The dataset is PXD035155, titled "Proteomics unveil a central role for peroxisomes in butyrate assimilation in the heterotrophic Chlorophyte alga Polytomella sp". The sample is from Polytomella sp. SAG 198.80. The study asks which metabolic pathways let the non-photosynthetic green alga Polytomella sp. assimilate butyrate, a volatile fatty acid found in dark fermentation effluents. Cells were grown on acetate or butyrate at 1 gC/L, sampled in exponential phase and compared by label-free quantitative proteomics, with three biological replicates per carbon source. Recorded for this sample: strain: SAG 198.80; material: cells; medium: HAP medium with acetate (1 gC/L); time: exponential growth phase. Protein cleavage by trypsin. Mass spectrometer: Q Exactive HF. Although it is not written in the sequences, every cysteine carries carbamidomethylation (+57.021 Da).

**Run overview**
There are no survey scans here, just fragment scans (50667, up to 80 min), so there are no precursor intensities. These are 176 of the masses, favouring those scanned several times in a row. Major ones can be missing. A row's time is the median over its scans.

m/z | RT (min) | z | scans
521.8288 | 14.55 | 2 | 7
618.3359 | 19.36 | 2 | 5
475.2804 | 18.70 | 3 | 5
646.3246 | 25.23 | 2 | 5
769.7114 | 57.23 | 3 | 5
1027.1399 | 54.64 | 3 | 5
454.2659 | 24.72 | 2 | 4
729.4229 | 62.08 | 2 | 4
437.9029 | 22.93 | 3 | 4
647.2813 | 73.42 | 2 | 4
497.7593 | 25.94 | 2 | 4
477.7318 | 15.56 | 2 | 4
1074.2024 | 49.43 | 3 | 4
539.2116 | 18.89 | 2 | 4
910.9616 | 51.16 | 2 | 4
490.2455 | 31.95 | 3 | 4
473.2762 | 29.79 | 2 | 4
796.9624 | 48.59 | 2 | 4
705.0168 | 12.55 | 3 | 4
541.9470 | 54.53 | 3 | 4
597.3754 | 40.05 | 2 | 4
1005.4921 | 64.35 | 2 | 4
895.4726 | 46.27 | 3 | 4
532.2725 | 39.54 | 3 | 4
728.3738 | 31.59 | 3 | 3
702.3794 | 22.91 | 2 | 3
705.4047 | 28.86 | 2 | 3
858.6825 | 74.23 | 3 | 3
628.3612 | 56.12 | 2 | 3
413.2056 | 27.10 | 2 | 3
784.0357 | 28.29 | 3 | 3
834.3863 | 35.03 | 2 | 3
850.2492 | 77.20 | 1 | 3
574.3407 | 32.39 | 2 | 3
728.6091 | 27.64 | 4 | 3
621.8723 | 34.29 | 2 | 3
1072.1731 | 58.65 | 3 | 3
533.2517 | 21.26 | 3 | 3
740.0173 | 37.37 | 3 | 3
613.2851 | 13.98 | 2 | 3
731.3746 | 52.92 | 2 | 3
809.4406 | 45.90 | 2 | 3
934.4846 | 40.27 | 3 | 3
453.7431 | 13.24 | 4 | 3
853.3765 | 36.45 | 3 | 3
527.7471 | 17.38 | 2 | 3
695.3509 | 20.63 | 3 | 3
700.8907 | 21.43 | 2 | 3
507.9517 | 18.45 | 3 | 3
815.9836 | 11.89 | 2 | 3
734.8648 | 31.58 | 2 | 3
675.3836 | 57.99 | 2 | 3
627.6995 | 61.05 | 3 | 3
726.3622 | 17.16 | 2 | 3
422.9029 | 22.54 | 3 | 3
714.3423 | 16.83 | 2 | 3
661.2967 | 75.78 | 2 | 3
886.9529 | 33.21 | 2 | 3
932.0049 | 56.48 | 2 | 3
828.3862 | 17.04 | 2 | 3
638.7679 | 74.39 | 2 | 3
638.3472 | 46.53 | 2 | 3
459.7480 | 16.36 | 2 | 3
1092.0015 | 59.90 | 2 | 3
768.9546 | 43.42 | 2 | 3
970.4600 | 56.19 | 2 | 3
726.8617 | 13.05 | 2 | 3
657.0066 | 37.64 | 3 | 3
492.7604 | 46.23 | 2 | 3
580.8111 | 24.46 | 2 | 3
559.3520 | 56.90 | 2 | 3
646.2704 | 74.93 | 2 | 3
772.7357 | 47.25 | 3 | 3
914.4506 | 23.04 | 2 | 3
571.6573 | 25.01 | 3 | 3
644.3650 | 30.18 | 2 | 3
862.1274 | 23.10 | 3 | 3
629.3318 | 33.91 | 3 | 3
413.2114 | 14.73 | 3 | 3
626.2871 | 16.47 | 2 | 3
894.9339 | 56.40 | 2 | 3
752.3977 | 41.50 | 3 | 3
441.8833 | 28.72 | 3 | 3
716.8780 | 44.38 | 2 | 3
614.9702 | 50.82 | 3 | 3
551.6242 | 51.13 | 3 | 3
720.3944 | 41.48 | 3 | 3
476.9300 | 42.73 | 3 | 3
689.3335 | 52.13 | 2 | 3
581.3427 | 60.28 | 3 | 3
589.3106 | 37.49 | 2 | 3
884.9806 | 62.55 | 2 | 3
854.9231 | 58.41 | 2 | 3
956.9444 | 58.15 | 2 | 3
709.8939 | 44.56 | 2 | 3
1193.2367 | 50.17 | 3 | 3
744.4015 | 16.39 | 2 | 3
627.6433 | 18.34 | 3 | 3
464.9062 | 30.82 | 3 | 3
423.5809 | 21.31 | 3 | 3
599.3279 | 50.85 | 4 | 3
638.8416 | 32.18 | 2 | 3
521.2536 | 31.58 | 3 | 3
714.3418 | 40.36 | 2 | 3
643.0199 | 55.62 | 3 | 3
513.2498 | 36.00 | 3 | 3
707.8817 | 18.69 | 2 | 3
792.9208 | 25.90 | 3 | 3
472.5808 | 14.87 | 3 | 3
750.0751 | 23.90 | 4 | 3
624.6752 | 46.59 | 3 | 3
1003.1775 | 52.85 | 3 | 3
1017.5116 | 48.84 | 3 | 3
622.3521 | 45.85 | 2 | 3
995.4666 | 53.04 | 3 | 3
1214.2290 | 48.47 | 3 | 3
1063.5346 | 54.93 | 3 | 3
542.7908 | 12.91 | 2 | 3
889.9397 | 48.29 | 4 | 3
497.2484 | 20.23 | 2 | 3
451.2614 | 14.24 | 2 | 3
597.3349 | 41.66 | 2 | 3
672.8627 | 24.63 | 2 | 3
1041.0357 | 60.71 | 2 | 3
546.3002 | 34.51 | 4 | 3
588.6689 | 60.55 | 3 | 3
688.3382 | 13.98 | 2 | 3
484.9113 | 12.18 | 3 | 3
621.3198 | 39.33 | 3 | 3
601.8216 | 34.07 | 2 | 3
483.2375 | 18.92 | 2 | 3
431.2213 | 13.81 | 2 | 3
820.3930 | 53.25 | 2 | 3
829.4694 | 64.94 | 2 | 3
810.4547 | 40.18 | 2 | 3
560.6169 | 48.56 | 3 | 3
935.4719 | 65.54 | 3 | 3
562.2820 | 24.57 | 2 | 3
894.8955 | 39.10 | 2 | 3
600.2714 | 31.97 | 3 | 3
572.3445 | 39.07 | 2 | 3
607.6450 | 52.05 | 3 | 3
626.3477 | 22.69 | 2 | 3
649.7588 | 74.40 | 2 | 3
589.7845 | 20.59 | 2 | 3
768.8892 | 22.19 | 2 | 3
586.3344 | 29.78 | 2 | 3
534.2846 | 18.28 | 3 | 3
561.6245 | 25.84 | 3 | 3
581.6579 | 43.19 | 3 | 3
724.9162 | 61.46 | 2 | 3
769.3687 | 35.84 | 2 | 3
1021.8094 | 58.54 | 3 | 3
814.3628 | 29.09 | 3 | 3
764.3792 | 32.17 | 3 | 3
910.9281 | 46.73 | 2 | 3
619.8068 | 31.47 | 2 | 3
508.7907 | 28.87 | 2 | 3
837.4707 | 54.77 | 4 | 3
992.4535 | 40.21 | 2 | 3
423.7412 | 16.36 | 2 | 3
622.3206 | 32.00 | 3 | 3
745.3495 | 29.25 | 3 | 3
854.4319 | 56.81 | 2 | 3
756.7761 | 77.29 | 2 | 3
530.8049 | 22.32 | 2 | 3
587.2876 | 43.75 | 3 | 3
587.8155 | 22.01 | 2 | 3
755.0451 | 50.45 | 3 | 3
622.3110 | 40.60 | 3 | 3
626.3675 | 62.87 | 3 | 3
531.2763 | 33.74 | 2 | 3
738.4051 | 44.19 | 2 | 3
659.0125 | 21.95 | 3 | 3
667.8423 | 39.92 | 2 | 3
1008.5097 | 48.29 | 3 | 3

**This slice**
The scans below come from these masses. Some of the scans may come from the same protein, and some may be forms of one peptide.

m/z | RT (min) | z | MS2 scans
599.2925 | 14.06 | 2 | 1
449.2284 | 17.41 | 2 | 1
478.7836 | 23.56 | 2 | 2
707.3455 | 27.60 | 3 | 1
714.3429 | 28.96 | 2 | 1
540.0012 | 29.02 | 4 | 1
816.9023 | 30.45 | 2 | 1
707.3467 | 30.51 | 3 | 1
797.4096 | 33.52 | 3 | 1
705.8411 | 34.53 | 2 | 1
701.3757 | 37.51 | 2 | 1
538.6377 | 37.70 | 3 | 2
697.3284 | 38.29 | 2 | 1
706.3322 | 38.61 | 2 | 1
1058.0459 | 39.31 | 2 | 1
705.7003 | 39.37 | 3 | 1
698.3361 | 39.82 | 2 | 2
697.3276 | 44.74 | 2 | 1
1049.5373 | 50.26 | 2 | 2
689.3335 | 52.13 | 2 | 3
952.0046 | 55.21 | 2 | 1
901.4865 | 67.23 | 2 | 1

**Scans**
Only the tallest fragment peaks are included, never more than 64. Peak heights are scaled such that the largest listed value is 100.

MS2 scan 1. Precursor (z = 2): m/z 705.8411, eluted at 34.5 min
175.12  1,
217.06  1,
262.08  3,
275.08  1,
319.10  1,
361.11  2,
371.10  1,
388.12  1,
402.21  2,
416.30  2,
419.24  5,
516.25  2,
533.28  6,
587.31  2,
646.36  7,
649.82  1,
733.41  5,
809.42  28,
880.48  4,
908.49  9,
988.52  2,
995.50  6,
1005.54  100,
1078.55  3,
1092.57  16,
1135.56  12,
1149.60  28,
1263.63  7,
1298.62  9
Assignments:
- y1, 175.12
- b2, 262.08
- b3, 319.10
- y3-17, 402.21
- y3, 419.24
- y4-17, 516.25
- y4, 533.28
- internal-PVYLN, 587.31
- y5, 646.36
- y6, 809.42
- y7, 908.49
- y8-17, 988.52
- y8, 1005.54
- y9, 1092.57
- y10, 1149.60
- y11, 1263.63
Candidate: M[Oxidation]NGSPVYLNPFR (prob. 0.99)
Source protein: Uncharacterized protein (PPAR00522_LOCUS22762, A0A7S0VNC2, Polytomella parva)

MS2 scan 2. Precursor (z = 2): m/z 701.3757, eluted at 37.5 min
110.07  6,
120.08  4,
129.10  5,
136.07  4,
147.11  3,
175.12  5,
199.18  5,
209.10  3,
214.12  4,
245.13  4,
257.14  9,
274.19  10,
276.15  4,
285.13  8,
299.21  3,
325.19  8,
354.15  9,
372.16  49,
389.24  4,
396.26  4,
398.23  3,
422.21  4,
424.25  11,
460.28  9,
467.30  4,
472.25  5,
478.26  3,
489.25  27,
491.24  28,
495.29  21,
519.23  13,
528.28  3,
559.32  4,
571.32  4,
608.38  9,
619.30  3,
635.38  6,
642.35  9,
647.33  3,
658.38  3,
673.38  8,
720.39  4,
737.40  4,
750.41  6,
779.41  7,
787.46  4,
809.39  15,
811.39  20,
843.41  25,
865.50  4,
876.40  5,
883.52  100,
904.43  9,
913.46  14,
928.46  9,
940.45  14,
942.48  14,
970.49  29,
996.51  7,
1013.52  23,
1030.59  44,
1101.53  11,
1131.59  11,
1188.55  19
Assignments:
- H immonium, 110.07
- F immonium, 120.08
- y1-18, 129.10
- Y immonium, 136.07
- y1, 147.11
- internal-AH, 209.10
- internal-NV, 214.12
- internal-FP, 245.13
- y2, 276.15
- internal-PIN, 325.19
- b3-18, 354.15
- b3, 372.16
- y3, 389.24
- internal-INVA, 398.23
- b7^2, 422.21
- internal-PINV, 424.25
- y4, 460.28
- internal-FPIN, 472.25
- internal-PINVA, 495.29
- b4, 519.23
- internal-PINVAI, 608.38
- y6, 673.38
- b7, 843.41
- y8-18, 865.50
- y8, 883.52
- b8, 942.48
- b9, 1013.52
- y9, 1030.59
Candidate: YAHFPINVAIEK (prob. 0.99)
Source protein: Large ribosomal subunit protein uL6 alpha-beta domain-containing protein (PPAR00522_LOCUS15896, A0A6U0XEJ6, Polytomella parva)

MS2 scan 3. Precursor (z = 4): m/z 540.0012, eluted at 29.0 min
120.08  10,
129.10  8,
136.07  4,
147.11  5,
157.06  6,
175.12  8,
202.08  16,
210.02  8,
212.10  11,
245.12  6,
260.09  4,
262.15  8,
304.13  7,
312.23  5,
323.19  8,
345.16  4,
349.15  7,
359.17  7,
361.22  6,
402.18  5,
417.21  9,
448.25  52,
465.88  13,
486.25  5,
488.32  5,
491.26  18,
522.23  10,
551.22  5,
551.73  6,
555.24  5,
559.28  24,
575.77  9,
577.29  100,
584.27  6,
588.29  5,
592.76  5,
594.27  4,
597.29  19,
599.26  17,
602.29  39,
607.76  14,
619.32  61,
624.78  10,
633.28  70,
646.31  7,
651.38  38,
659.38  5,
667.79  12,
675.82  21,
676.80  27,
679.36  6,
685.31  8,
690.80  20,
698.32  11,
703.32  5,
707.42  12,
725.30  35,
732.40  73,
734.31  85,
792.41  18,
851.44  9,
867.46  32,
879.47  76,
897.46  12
Assignments:
- y1, 175.12
- y2-17, 245.12
- b3, 260.09
- y2, 262.15
- y3, 361.22
- y4, 448.25
- internal-KDEL, 486.25
- y10^2, 551.22
- y10^2 isotope, 551.73
- y5-18, 559.28
- y5, 577.29
- b6-18, 584.27
- y11^2, 607.76
- b14-18^2, 725.30
- b14^2, 734.31
Candidate: SDGVKDELVLSGNDIESVSR with a calcium ion in place of two protons (+37.947 Da); the site is not settled (prob. 0.40); another sequence or form (prob. 0.60)
Source protein: Large ribosomal subunit protein uL6 alpha-beta domain-containing protein (PPAR00522_LOCUS15896, A0A6U0XEJ6, Polytomella parva), if the peptide is right

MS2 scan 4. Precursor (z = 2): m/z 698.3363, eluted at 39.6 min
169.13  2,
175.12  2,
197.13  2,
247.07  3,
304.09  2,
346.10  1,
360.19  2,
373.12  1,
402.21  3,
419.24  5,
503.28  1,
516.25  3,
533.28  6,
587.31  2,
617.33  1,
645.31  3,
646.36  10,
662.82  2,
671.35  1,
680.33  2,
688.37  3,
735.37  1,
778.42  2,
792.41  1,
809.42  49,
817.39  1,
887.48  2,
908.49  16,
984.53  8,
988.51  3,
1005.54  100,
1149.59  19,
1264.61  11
Relative to scan 1, this peptide measures about 15.01 Da lighter. Recurring here: scan 1's y1, y3, y4, y5, y6, y7, y8 and y10. Shifted by that mass: scan 1's b2 to 247.07, b3 to 304.09.
Assignments:
- internal-PV-28, 169.13
- y1, 175.12
- internal-PV, 197.13
- b2, 247.07
- b3, 304.09
- internal-PVY, 360.19
- b4-18, 373.12
- y3-17, 402.21
- y3, 419.24
- y8^2, 503.28
- y4-17, 516.25
- y4, 533.28
- internal-PVYLN, 587.31
- y5, 646.36
- y6, 809.42
- y7, 908.49
- y8-17, 988.51
- y8, 1005.54
- y10, 1149.59
Candidate: MN[Deamidated]GSPVYLNPFR (prob. 0.99)
Source protein: Uncharacterized protein (PPAR00522_LOCUS22762, A0A7S0VNC2, Polytomella parva)

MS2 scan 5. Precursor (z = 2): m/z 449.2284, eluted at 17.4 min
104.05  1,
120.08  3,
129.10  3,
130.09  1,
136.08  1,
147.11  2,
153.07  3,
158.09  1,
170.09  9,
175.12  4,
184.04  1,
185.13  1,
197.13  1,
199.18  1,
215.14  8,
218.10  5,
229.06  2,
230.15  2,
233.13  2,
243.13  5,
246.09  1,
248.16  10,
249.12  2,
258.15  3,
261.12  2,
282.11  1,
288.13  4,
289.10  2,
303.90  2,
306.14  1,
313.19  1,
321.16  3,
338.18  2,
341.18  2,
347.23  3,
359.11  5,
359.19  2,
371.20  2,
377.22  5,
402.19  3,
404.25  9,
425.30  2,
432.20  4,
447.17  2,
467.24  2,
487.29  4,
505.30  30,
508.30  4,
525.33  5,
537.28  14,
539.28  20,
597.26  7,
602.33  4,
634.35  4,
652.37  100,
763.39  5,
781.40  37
Assignments:
- M immonium, 104.05
- F immonium, 120.08
- y1-18, 129.10
- y1-17, 130.09
- y1, 147.11
- a2, 218.10
- b2-17, 229.06
- y2-18, 230.15
- b2, 246.09
- y2, 248.16
- internal-FT, 249.12
- internal-TGV, 258.15
- internal-FTG-18, 288.13
- internal-FTG, 306.14
- y3, 347.23
- internal-TGVT, 359.19
- y4, 404.25
- y5-18, 487.29
- y5, 505.30
- y6-18, 634.35
- y6, 652.37
Candidate: NMFTGVTK (prob. 0.99)
Source protein: Large ribosomal subunit protein uL6 alpha-beta domain-containing protein (PPAR00522_LOCUS15896, A0A6U0XEJ6, Polytomella parva)

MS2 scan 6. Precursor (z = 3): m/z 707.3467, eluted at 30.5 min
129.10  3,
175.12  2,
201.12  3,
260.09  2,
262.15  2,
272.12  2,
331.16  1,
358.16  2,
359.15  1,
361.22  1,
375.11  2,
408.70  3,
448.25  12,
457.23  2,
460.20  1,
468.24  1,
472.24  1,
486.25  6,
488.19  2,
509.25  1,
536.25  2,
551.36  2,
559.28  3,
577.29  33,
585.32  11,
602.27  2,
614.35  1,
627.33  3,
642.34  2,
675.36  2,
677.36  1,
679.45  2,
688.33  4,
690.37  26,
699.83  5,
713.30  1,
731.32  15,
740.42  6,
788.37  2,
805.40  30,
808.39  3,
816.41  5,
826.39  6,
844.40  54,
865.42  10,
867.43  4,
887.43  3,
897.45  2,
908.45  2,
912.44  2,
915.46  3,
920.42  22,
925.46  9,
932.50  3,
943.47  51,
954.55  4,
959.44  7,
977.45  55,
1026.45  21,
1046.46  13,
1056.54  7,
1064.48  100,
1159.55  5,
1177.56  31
Assignments:
- y1, 175.12
- internal-LS, 201.12
- b3, 260.09
- y2, 262.15
- internal-DGV, 272.12
- a4, 331.16
- internal-DEL, 358.16
- b4, 359.15
- internal-SGN[Deamidated]D, 375.11
- y4, 448.25
- internal-DELV, 457.23
- b9^2, 472.24
- internal-KDEL, 486.25
- y5-18, 559.28
- y5, 577.29
- b6, 602.27
- y6, 690.37
- b7, 731.32
- y7-17, 788.37
- y7, 805.40
- y15-18^2, 808.39
- a8, 816.41
- b8-18, 826.39
- b8, 844.40
- y8, 920.42
- b9-18, 925.46
- b9, 943.47
- y9-18, 959.44
- y9, 977.45
- y10-18, 1046.46
- b10, 1056.54
- y10, 1064.48
- y11-18, 1159.55
- y11, 1177.56
Candidate: SDGVKDELVLSGN[Deamidated]DIESVSR (prob. 0.99)
Source protein: Large ribosomal subunit protein uL6 alpha-beta domain-containing protein (PPAR00522_LOCUS15896, A0A6U0XEJ6, Polytomella parva)

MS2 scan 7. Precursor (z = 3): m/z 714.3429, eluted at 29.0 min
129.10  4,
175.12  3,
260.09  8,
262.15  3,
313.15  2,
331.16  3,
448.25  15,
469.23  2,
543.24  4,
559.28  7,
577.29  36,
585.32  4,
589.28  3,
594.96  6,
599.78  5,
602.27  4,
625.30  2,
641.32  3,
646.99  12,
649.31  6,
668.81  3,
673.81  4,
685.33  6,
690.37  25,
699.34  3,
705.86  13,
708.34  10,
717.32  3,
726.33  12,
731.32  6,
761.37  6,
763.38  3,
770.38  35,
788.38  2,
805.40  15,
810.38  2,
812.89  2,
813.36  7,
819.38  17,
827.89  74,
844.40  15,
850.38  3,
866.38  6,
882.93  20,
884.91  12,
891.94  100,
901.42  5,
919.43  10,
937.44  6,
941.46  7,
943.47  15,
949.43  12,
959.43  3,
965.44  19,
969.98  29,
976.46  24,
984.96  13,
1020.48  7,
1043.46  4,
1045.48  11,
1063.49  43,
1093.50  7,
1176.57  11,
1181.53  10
Assignments: no ion series assigned
Candidate: no confident match

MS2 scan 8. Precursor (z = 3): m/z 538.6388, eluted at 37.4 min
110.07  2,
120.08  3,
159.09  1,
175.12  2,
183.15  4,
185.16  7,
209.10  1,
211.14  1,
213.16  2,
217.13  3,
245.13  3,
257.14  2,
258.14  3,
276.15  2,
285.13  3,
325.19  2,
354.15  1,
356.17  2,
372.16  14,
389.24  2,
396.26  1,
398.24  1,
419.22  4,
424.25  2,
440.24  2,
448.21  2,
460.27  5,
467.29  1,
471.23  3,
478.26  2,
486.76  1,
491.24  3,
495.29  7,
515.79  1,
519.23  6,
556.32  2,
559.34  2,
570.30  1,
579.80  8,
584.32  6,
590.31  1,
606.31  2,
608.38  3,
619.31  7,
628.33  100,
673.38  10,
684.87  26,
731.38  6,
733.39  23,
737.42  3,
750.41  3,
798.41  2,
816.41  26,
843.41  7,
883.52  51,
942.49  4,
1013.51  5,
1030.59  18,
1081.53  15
Against scan 2, this peptide measures about 212.16 Da heavier. Shared peaks include scan 2's y2, y3, y4, y6, y8 and y9. Moved by the same mass: that scan's b3 to 584.32 (b5 here), b4 to 731.38 (b6 here).
Assignments:
- H immonium, 110.07
- F immonium, 120.08
- a2, 185.16
- b2, 213.16
- y2-18, 258.14
- y2, 276.15
- internal-PIN, 325.19
- internal-AHF, 356.17
- internal-YAH, 372.16
- y3, 389.24
- internal-INVA, 398.24
- internal-PINV, 424.25
- y4, 460.27
- internal-VYAH, 471.23
- internal-PINVA, 495.29
- y9^2, 515.79
- internal-YAHF, 519.23
- a5, 556.32
- y5, 559.34
- b5, 584.32
- internal-PINVAI, 608.38
- y6, 673.38
- b6, 731.38
- y8, 883.52
- y9, 1030.59
Candidate: LVYAHFPINVAIEK (prob. 0.99)
Source protein: Large ribosomal subunit protein uL6 alpha-beta domain-containing protein (PPAR00522_LOCUS15896, A0A6U0XEJ6, Polytomella parva)

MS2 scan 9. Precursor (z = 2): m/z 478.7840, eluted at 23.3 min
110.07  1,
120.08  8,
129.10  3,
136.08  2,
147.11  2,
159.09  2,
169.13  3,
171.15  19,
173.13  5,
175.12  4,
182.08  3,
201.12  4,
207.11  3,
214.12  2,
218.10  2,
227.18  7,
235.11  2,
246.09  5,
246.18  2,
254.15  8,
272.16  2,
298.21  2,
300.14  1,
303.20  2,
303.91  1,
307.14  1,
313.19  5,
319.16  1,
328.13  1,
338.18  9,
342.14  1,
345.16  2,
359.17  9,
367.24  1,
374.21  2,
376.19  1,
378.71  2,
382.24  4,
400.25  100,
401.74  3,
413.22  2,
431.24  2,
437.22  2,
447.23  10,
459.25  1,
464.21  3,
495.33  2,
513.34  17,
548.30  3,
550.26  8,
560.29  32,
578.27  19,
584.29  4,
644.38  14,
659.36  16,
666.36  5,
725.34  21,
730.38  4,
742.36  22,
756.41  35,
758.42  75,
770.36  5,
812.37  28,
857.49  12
Assignments:
- y1-18, 129.10
- y1, 147.11
- a2, 171.15
- internal-VN, 214.12
- internal-NM-28, 218.10
- internal-NM, 246.09
- y2, 246.18
- internal-PGV, 254.15
- y3, 303.20
- b3, 313.19
- internal-VNM, 345.16
- internal-NML, 359.17
- y4-18, 382.24
- y4, 400.25
- y5, 513.34
- y6, 644.38
- y7, 758.42
- y8, 857.49
Candidate: VVNMLPGVK (prob. 0.99)
Source protein: Large ribosomal subunit protein uL6 alpha-beta domain-containing protein (PPAR00522_LOCUS15896, A0A6U0XEJ6, Polytomella parva)

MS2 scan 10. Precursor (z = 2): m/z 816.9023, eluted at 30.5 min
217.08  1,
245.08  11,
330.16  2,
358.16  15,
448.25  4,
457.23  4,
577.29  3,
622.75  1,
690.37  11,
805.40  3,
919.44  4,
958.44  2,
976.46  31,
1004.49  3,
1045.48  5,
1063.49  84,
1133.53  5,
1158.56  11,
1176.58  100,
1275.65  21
Relative to scan 6, this peptide measures about 487.23 Da lighter. The peaks in common include scan 6's y4, y5, y6 and y7.
Assignments:
- a2, 217.08
- b2, 245.08
- a3, 330.16
- b3, 358.16
- y4, 448.25
- b4, 457.23
- y5, 577.29
- y6, 690.37
- y7, 805.40
- y8, 919.44
- y9, 976.46
- y10-18, 1045.48
- y10, 1063.49
- y11-18, 1158.56
- y11, 1176.58
- y12, 1275.65
Candidate: DELVLSGNDIESVSR (prob. 0.99)
Source protein: Large ribosomal subunit protein uL6 alpha-beta domain-containing protein (PPAR00522_LOCUS15896, A0A6U0XEJ6, Polytomella parva)

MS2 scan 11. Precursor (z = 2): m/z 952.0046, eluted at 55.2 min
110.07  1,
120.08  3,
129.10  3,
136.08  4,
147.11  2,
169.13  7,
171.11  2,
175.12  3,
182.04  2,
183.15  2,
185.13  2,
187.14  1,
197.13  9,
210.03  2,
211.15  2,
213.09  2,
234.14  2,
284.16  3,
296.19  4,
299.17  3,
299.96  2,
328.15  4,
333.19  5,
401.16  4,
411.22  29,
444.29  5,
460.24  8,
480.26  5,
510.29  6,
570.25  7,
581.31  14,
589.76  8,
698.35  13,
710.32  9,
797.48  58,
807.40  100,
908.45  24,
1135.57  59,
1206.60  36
Assignments:
- F immonium, 120.08
- y1-18, 129.10
- y1, 147.11
- internal-VP-28, 169.13
- internal-VA, 171.11
- internal-VP, 197.13
- b3, 284.16
- internal-VPV, 296.19
- internal-ANL, 299.17
- internal-TPE, 328.15
- y2, 333.19
- internal-PVVD, 411.22
- y3, 480.26
- internal-PVVDV, 510.29
- y4, 581.31
- y6, 807.40
- y7, 908.45
- y9, 1135.57
- y10, 1206.60
Candidate: SVPVVDVANLTPETFWK at M+1 (prob. 0.99)
Source protein: JmjC domain-containing protein (PPAR00522_LOCUS19331, A0A7S0YQE0, Polytomella parva)

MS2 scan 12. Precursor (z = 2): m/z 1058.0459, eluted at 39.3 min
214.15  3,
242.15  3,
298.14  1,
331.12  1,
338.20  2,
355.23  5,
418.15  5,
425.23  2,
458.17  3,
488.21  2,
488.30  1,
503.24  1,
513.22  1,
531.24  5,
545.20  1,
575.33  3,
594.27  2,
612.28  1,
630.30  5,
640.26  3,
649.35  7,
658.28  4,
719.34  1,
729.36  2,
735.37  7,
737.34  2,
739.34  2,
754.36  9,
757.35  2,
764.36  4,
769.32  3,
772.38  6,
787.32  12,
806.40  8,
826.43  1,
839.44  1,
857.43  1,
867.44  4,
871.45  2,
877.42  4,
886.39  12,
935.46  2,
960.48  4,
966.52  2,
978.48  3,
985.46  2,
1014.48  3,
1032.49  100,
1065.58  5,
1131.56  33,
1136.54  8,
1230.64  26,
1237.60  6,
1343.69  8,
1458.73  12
Assignments:
- a2, 214.15
- b2, 242.15
- internal-PEA, 298.14
- internal-SQD, 331.12
- b3-17, 338.20
- b3, 355.23
- internal-SSQD, 418.15
- b4-17, 425.23
- internal-PEAC, 458.17
- y4, 488.30
- internal-PEACS, 545.20
- y5, 575.33
- internal-PEACSI, 658.28
- y6, 735.37
- b7-18, 754.36
- b7, 772.38
- y7, 806.40
- b8-18, 867.44
- b9-18, 966.52
- y9-18, 1014.48
- y9, 1032.49
- b10-18, 1065.58
- y10, 1131.56
- y11, 1230.64
- y13, 1458.73
Candidate: QLISSQDIVVPEACSIEVK (prob. 0.99)
Source protein: Large ribosomal subunit protein uL6 alpha-beta domain-containing protein (PPAR00522_LOCUS15896, A0A6U0XEJ6, Polytomella parva)

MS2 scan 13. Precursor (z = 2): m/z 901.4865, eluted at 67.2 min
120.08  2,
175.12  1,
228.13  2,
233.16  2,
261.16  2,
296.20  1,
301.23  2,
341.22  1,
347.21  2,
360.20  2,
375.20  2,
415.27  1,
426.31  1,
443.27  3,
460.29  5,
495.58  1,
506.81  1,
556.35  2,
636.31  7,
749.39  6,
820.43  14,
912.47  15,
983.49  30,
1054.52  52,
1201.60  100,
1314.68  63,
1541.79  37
Assignments:
- F immonium, 120.08
- y1, 175.12
- internal-LGG, 228.13
- a2, 233.16
- b2, 261.16
- internal-LGGL, 341.22
- y3, 360.20
- b4, 375.20
- y5, 636.31
- y6, 749.39
- y7, 820.43
- y8, 983.49
- y9, 1054.52
- y10, 1201.60
- y11, 1314.68
- y14, 1541.79
Candidate: FLGGLLFAYALFEANR (prob. 0.99)
Source protein: Uncharacterized protein (PPAR00522_LOCUS22762, A0A7S0VNC2, Polytomella parva)

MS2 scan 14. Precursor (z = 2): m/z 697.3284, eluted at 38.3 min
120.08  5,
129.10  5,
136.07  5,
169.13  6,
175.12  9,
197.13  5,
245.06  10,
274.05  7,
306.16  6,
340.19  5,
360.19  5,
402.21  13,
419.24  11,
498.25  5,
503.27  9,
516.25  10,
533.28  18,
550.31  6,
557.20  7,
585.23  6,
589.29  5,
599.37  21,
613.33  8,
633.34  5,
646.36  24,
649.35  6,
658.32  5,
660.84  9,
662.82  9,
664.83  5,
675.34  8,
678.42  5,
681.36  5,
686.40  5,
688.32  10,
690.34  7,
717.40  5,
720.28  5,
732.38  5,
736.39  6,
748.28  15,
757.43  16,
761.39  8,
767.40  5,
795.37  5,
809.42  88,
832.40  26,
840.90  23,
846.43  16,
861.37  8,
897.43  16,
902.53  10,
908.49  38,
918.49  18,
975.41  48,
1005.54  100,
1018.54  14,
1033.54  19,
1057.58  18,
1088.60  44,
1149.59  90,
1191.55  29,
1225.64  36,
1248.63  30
Compared with scan 1, this peptide measures about 17.03 Da lighter. Shared peaks include scan 1's y1, y3, y4, y5, y6, y7, y8 and y10. Shifted by that mass: that scan's b2 to 245.06.
Assignments:
- F immonium, 120.08
- Y immonium, 136.07
- internal-PV-28, 169.13
- y1, 175.12
- internal-PV, 197.13
- b2, 245.06
- internal-PVY, 360.19
- y3-17, 402.21
- y3, 419.24
- y8^2, 503.27
- y4-17, 516.25
- y4, 533.28
- b6, 585.23
- y5, 646.36
- precursor-18^2, 688.32
- y6, 809.42
- b8, 861.37
- y7, 908.49
- b9, 975.41
- y8, 1005.54
- y10, 1149.59
Candidate: M[Oxidation]N[Ammonia-loss]GSPVYLNPFR (prob. 0.90)
Source protein: Uncharacterized protein (PPAR00522_LOCUS22762, A0A7S0VNC2, Polytomella parva)

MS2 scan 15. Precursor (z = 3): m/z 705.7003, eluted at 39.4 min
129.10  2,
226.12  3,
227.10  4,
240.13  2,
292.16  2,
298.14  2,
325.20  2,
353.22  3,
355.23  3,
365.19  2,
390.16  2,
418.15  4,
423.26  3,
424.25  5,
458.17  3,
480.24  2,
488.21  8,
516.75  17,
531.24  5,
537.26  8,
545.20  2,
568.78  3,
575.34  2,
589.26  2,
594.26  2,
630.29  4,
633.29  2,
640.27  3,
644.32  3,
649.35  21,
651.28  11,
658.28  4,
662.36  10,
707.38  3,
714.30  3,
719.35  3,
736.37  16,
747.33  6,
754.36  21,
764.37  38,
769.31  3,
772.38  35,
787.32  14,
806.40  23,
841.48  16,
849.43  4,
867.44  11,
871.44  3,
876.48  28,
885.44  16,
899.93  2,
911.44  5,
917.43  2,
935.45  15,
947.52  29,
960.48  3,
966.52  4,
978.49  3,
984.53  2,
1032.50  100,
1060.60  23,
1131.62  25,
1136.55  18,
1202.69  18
Same neutral mass as scan 12, in a different charge state and at about the same time. Shared peaks include scan 12's b3, b7, y5, y7 and y9.
Assignments:
- y1-18, 129.10
- internal-PEA, 298.14
- b3, 355.23
- internal-SSQD, 418.15
- b4-18, 424.25
- internal-PEAC, 458.17
- y9^2, 516.75
- internal-PEACS, 545.20
- y5, 575.34
- internal-PEACSI, 658.28
- b7-18, 754.36
- b7, 772.38
- y7, 806.40
- y8-18, 917.43
- y8, 935.45
- b9-18, 966.52
- b9, 984.53
- y9, 1032.50
Candidate: QLISSQDIVVPEACSIEVK (prob. 0.90)
Source protein: Large ribosomal subunit protein uL6 alpha-beta domain-containing protein (PPAR00522_LOCUS15896, A0A6U0XEJ6, Polytomella parva)
Further peaks fit a co-eluting peptide: NIHNDGLITPQFDPEYKL [z=3] - b3 365.19, y3 423.26, b5 594.26, y5 649.35, b6 651.28, b7 764.37, y7 911.44, b9 978.49, y9 1136.55

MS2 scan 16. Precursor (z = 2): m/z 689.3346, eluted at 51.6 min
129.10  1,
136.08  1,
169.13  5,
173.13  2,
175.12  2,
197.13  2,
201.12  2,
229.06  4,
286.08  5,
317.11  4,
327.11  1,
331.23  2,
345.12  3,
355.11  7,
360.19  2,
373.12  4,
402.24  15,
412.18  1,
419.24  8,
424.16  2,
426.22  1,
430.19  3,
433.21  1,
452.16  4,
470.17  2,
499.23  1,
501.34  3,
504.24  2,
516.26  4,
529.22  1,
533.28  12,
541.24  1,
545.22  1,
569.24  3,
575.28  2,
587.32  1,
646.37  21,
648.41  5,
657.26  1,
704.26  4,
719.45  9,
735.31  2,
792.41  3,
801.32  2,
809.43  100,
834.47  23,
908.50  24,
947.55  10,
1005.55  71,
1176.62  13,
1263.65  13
Relative to scan 14, this peptide measures about 15.99 Da lighter. Shared peaks include that scan's y1, y3, y4, y5, y6, y7 and y8. Shifted by that mass: that scan's b2 to 229.06, b6 to 569.24.
Assignments:
- Y immonium, 136.08
- internal-PV-28, 169.13
- y1, 175.12
- internal-PV, 197.13
- b2, 229.06
- b3, 286.08
- a4, 345.12
- b4-18, 355.11
- internal-PVY, 360.19
- b4, 373.12
- y3, 419.24
- b5-18, 452.16
- b5, 470.17
- y4-17, 516.26
- y4, 533.28
- a6, 541.24
- b6, 569.24
- internal-PVYLN, 587.32
- y5, 646.37
- y6, 809.43
- y7, 908.50
- y8, 1005.55
Candidate: MN[Ammonia-loss]GSPVYLNPFR (prob. 0.50); another sequence or form (prob. 0.50)
Source protein: Uncharacterized protein (PPAR00522_LOCUS22762, A0A7S0VNC2, Polytomella parva), if the peptide is right

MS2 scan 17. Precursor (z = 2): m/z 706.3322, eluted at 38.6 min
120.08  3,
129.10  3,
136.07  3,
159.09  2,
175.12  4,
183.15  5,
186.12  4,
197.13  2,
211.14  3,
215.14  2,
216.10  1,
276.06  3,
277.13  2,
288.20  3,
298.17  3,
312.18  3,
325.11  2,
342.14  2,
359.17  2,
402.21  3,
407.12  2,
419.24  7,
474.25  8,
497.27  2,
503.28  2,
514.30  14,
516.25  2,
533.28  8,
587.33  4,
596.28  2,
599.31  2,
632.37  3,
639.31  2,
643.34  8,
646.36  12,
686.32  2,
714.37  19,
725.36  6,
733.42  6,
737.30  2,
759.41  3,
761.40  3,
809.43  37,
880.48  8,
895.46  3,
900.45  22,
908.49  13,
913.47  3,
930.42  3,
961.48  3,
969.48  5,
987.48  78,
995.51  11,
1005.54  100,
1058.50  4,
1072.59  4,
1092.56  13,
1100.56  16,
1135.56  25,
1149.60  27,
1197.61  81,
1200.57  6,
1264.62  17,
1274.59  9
Compared with scan 1, this peptide measures about 0.98 Da heavier. Recurring here: that scan's y1, y3, y4, y5, y6, y7, y8 and y10. Shifted by that mass: that scan's y11 to 1264.62.
Assignments:
- F immonium, 120.08
- Y immonium, 136.07
- y1, 175.12
- internal-NPF, 359.17
- y3-17, 402.21
- b4, 407.12
- y3, 419.24
- y8^2, 503.28
- y4-17, 516.25
- y4, 533.28
- y5, 646.36
- y6, 809.43
- y7, 908.49
- y8, 1005.54
- y10, 1149.60
- y11, 1264.62
Candidate: M[Oxidation]N[Deamidated]GSPVYLNPFR (prob. 0.99)
Source protein: Uncharacterized protein (PPAR00522_LOCUS22762, A0A7S0VNC2, Polytomella parva)

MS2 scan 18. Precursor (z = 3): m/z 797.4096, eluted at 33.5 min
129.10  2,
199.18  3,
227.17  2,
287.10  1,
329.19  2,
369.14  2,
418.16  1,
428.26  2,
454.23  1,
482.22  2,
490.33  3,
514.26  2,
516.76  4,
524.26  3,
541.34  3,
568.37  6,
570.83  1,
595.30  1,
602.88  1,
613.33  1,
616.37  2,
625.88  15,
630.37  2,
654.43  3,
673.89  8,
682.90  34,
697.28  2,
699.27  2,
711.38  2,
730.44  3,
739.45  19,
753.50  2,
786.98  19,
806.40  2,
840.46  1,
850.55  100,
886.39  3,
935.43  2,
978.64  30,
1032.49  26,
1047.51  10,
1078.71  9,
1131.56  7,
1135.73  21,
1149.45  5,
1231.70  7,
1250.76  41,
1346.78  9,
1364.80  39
Relative to scan 15, the neutral mass is about 275.13 Da heavier. Recurring here: that scan's y7, y9 and y9^2. Shifted by that mass: scan 15's b7 to 1047.51 (b9 here).
Assignments:
- y1-18, 129.10
- y9^2, 516.76
- b9^2, 524.26
- b5-17, 613.33
- y7, 806.40
- y9, 1032.49
- b9, 1047.51
- y10, 1131.56
Candidate: M[Oxidation]KQLISSQDIVVPEACSIEVK (prob. 0.90)
Source protein: Large ribosomal subunit protein uL6 alpha-beta domain-containing protein (PPAR00522_LOCUS15896, A0A6U0XEJ6, Polytomella parva)

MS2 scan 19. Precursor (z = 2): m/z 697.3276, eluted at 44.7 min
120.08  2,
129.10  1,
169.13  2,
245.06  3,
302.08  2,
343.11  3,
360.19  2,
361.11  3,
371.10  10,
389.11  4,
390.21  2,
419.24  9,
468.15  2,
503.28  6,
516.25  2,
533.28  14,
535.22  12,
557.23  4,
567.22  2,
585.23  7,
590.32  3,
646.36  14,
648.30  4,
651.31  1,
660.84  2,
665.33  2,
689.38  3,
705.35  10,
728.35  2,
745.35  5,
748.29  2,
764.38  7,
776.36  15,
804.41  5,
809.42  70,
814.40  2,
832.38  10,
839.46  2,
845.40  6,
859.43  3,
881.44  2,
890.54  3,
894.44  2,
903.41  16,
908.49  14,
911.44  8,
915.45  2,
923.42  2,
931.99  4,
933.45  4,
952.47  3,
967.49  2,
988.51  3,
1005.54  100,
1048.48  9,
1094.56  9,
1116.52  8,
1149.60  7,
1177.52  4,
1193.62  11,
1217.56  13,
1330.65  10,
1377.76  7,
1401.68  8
The same precursor as scan 14, but 6 min later. The peaks in common include scan 14's y3, y4, y5, y6, y7, y8, y8^2 and y10.
Assignments:
- F immonium, 120.08
- b2, 245.06
- b3, 302.08
- internal-PVY, 360.19
- a4, 361.11
- b4-18, 371.10
- b4, 389.11
- y3, 419.24
- b5-18, 468.15
- y8^2, 503.28
- y4-17, 516.25
- y4, 533.28
- a6, 557.23
- b6-18, 567.22
- b6, 585.23
- y5, 646.36
- precursor-64^2, 665.33
- b7, 748.29
- y6, 809.42
- y7, 908.49
- y8-17, 988.51
- y8, 1005.54
- y10, 1149.60
Candidate: M[Oxidation]N[Ammonia-loss]GSPVYLNPFR (prob. 0.90)
Source protein: Uncharacterized protein (PPAR00522_LOCUS22762, A0A7S0VNC2, Polytomella parva)

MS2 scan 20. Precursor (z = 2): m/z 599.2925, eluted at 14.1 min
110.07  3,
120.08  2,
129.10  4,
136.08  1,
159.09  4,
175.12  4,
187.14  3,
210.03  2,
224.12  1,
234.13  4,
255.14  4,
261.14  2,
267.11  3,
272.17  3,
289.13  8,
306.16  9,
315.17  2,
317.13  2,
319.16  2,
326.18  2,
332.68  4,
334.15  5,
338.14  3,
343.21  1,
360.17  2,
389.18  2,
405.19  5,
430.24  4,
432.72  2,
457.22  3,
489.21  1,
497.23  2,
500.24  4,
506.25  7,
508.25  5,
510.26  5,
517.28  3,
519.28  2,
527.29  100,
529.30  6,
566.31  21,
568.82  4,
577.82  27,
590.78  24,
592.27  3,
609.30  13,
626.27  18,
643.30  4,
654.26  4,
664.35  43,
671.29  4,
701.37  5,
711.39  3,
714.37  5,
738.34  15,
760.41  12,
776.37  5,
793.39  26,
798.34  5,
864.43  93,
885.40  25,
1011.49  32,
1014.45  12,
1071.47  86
Assignments:
- H immonium, 110.07
- F immonium, 120.08
- W immonium, 159.09
- y1, 175.12
- y2-17, 255.14
- internal-EH, 267.11
- y2, 272.17
- a2, 306.16
- y6^2, 332.68
- b2, 334.15
- internal-AEH, 338.14
- y3, 343.21
- b3, 405.19
- y4, 430.24
- y8^2, 432.72
- y9^2, 506.25
- y5-17, 510.26
- y5, 527.29
- precursor-17^2, 590.78
- a5, 643.30
- y6, 664.35
- b5, 671.29
- y7-17, 776.37
- y7, 793.39
- y8, 864.43
- y9, 1011.49
Candidate: WFAEHPSAPR (prob. 0.99)
Source protein: Uncharacterized protein (PPAR00522_LOCUS22762, A0A7S0VNC2, Polytomella parva)

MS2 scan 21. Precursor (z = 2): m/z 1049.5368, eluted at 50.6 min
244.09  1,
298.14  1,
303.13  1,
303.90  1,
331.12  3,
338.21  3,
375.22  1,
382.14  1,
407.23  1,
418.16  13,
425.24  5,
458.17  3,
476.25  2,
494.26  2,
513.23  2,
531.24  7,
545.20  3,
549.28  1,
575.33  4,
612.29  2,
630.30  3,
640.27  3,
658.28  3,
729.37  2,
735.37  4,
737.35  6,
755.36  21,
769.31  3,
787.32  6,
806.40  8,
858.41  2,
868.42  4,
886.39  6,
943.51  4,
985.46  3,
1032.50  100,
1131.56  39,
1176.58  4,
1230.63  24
Relative to scan 12, this peptide measures about 17.02 Da lighter. Recurring here: scan 12's y5, y6, y7, y9, y10 and y11. Moved by the same mass: that scan's b3 to 338.21, b7 to 755.36.
Assignments:
- internal-QD, 244.09
- internal-PEA, 298.14
- internal-SSQ, 303.13
- internal-SQD, 331.12
- b3, 338.21
- y3, 375.22
- b4-18, 407.23
- internal-SSQD, 418.16
- b4, 425.24
- internal-PEAC, 458.17
- b5-18, 494.26
- internal-PEACS, 545.20
- y5, 575.33
- internal-PEACSI, 658.28
- y6, 735.37
- b7-18, 737.35
- b7, 755.36
- y7, 806.40
- b8, 868.42
- y9, 1032.50
- y10, 1131.56
- y11, 1230.63
Candidate: [Gln->pyro-Glu]-QLISSQDIVVPEACSIEVK (prob. 0.99)
Source protein: Large ribosomal subunit protein uL6 alpha-beta domain-containing protein (PPAR00522_LOCUS15896, A0A6U0XEJ6, Polytomella parva)

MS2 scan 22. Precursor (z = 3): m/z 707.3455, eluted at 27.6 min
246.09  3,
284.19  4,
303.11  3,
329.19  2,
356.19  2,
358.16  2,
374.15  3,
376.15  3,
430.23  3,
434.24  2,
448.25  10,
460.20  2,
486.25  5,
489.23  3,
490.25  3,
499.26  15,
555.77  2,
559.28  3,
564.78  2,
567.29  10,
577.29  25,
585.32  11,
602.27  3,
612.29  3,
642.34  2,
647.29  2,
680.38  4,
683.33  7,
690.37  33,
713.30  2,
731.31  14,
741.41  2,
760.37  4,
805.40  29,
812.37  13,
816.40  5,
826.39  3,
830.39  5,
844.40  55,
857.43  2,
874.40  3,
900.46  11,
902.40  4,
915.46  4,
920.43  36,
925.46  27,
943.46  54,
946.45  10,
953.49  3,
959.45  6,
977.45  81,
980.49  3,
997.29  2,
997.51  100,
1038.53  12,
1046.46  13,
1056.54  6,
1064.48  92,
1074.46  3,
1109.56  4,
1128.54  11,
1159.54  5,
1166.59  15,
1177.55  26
Same precursor as scan 6, but 3 min earlier. Shared peaks include scan 6's y4, y5, y6, y7, y8, y9, y10 and y11.
Assignments:
- internal-DEL, 358.16
- y4-18, 430.23
- y4, 448.25
- internal-KDEL, 486.25
- y9^2, 489.23
- y5-18, 559.28
- y5, 577.29
- b6, 602.27
- y6, 690.37
- b7-18, 713.30
- b7, 731.31
- y7, 805.40
- a8, 816.40
- b8-18, 826.39
- b8, 844.40
- y8, 920.43
- b9-18, 925.46
- b9, 943.46
- y9, 977.45
- b10-18, 1038.53
- y10-18, 1046.46
- b10, 1056.54
- y10, 1064.48
- y11-18, 1159.54
- y11, 1177.55
Candidate: SDGVKDELVLSGN[Deamidated]DIESVSR (prob. 0.99)
Source protein: Large ribosomal subunit protein uL6 alpha-beta domain-containing protein (PPAR00522_LOCUS15896, A0A6U0XEJ6, Polytomella parva)

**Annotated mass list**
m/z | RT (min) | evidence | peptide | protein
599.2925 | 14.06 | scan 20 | WFAEHPSAPR | Uncharacterized protein (A0A7S0VNC2)
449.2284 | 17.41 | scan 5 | NMFTGVTK | Large ribosomal subunit protein uL6 alpha-beta domain-containing protein (A0A6U0XEJ6)
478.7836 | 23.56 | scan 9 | VVNMLPGVK | Large ribosomal subunit protein uL6 alpha-beta domain-containing protein (A0A6U0XEJ6)
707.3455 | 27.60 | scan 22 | SDGVKDELVLSGN[Deamidated]DIESVSR | Large ribosomal subunit protein uL6 alpha-beta domain-containing protein (A0A6U0XEJ6)
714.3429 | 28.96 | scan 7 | unknown | -
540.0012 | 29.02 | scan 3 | SDGVKDELVLSGNDIESVSR plus a calcium ion in place of two protons (+37.947 Da), site not determined (only a guess) | Large ribosomal subunit protein uL6 alpha-beta domain-containing protein (A0A6U0XEJ6), if the peptide is right
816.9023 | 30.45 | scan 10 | DELVLSGNDIESVSR | Large ribosomal subunit protein uL6 alpha-beta domain-containing protein (A0A6U0XEJ6)
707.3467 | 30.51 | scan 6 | SDGVKDELVLSGN[Deamidated]DIESVSR | Large ribosomal subunit protein uL6 alpha-beta domain-containing protein (A0A6U0XEJ6)
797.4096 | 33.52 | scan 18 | M[Oxidation]KQLISSQDIVVPEACSIEVK | Large ribosomal subunit protein uL6 alpha-beta domain-containing protein (A0A6U0XEJ6)
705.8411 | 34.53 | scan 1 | M[Oxidation]NGSPVYLNPFR | Uncharacterized protein (A0A7S0VNC2)
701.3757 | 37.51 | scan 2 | YAHFPINVAIEK | Large ribosomal subunit protein uL6 alpha-beta domain-containing protein (A0A6U0XEJ6)
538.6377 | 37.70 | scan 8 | LVYAHFPINVAIEK | Large ribosomal subunit protein uL6 alpha-beta domain-containing protein (A0A6U0XEJ6)
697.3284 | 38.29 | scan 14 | M[Oxidation]N[Ammonia-loss]GSPVYLNPFR | Uncharacterized protein (A0A7S0VNC2)
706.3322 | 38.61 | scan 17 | M[Oxidation]N[Deamidated]GSPVYLNPFR | Uncharacterized protein (A0A7S0VNC2)
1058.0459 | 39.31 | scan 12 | QLISSQDIVVPEACSIEVK | Large ribosomal subunit protein uL6 alpha-beta domain-containing protein (A0A6U0XEJ6)
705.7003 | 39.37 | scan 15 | QLISSQDIVVPEACSIEVK | Large ribosomal subunit protein uL6 alpha-beta domain-containing protein (A0A6U0XEJ6)
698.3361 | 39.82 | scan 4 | MN[Deamidated]GSPVYLNPFR | Uncharacterized protein (A0A7S0VNC2)
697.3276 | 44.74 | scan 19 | M[Oxidation]N[Ammonia-loss]GSPVYLNPFR | Uncharacterized protein (A0A7S0VNC2)
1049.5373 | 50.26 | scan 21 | [Gln->pyro-Glu]-QLISSQDIVVPEACSIEVK | Large ribosomal subunit protein uL6 alpha-beta domain-containing protein (A0A6U0XEJ6)
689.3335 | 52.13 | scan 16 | MN[Ammonia-loss]GSPVYLNPFR (uncertain) | Uncharacterized protein (A0A7S0VNC2), if the peptide is right
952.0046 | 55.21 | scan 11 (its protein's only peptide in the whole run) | SVPVVDVANLTPETFWK at M+1 | JmjC domain-containing protein (A0A7S0YQE0) (rests on one peptide)
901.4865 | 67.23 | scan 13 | FLGGLLFAYALFEANR | Uncharacterized protein (A0A7S0VNC2)

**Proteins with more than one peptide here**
- Scans 1, 4, 13, 14, 17, 19 and 20: 3 peptides of Uncharacterized protein (PPAR00522_LOCUS22762, A0A7S0VNC2, Polytomella parva). These scans cover residues 40-49, 65-80 and 108-119 of its 138 residues. Scan 16 may belong here too.
- Scans 2, 5, 6, 8, 9, 10, 12, 15, 18, 21 and 22: 8 peptides of Large ribosomal subunit protein uL6 alpha-beta domain-containing protein (PPAR00522_LOCUS15896, A0A6U0XEJ6, Polytomella parva). These scans cover residues 1-21, 80-87, 95-108, 126-134 and 138-157 of its 190 residues. Scan 3 may belong here too.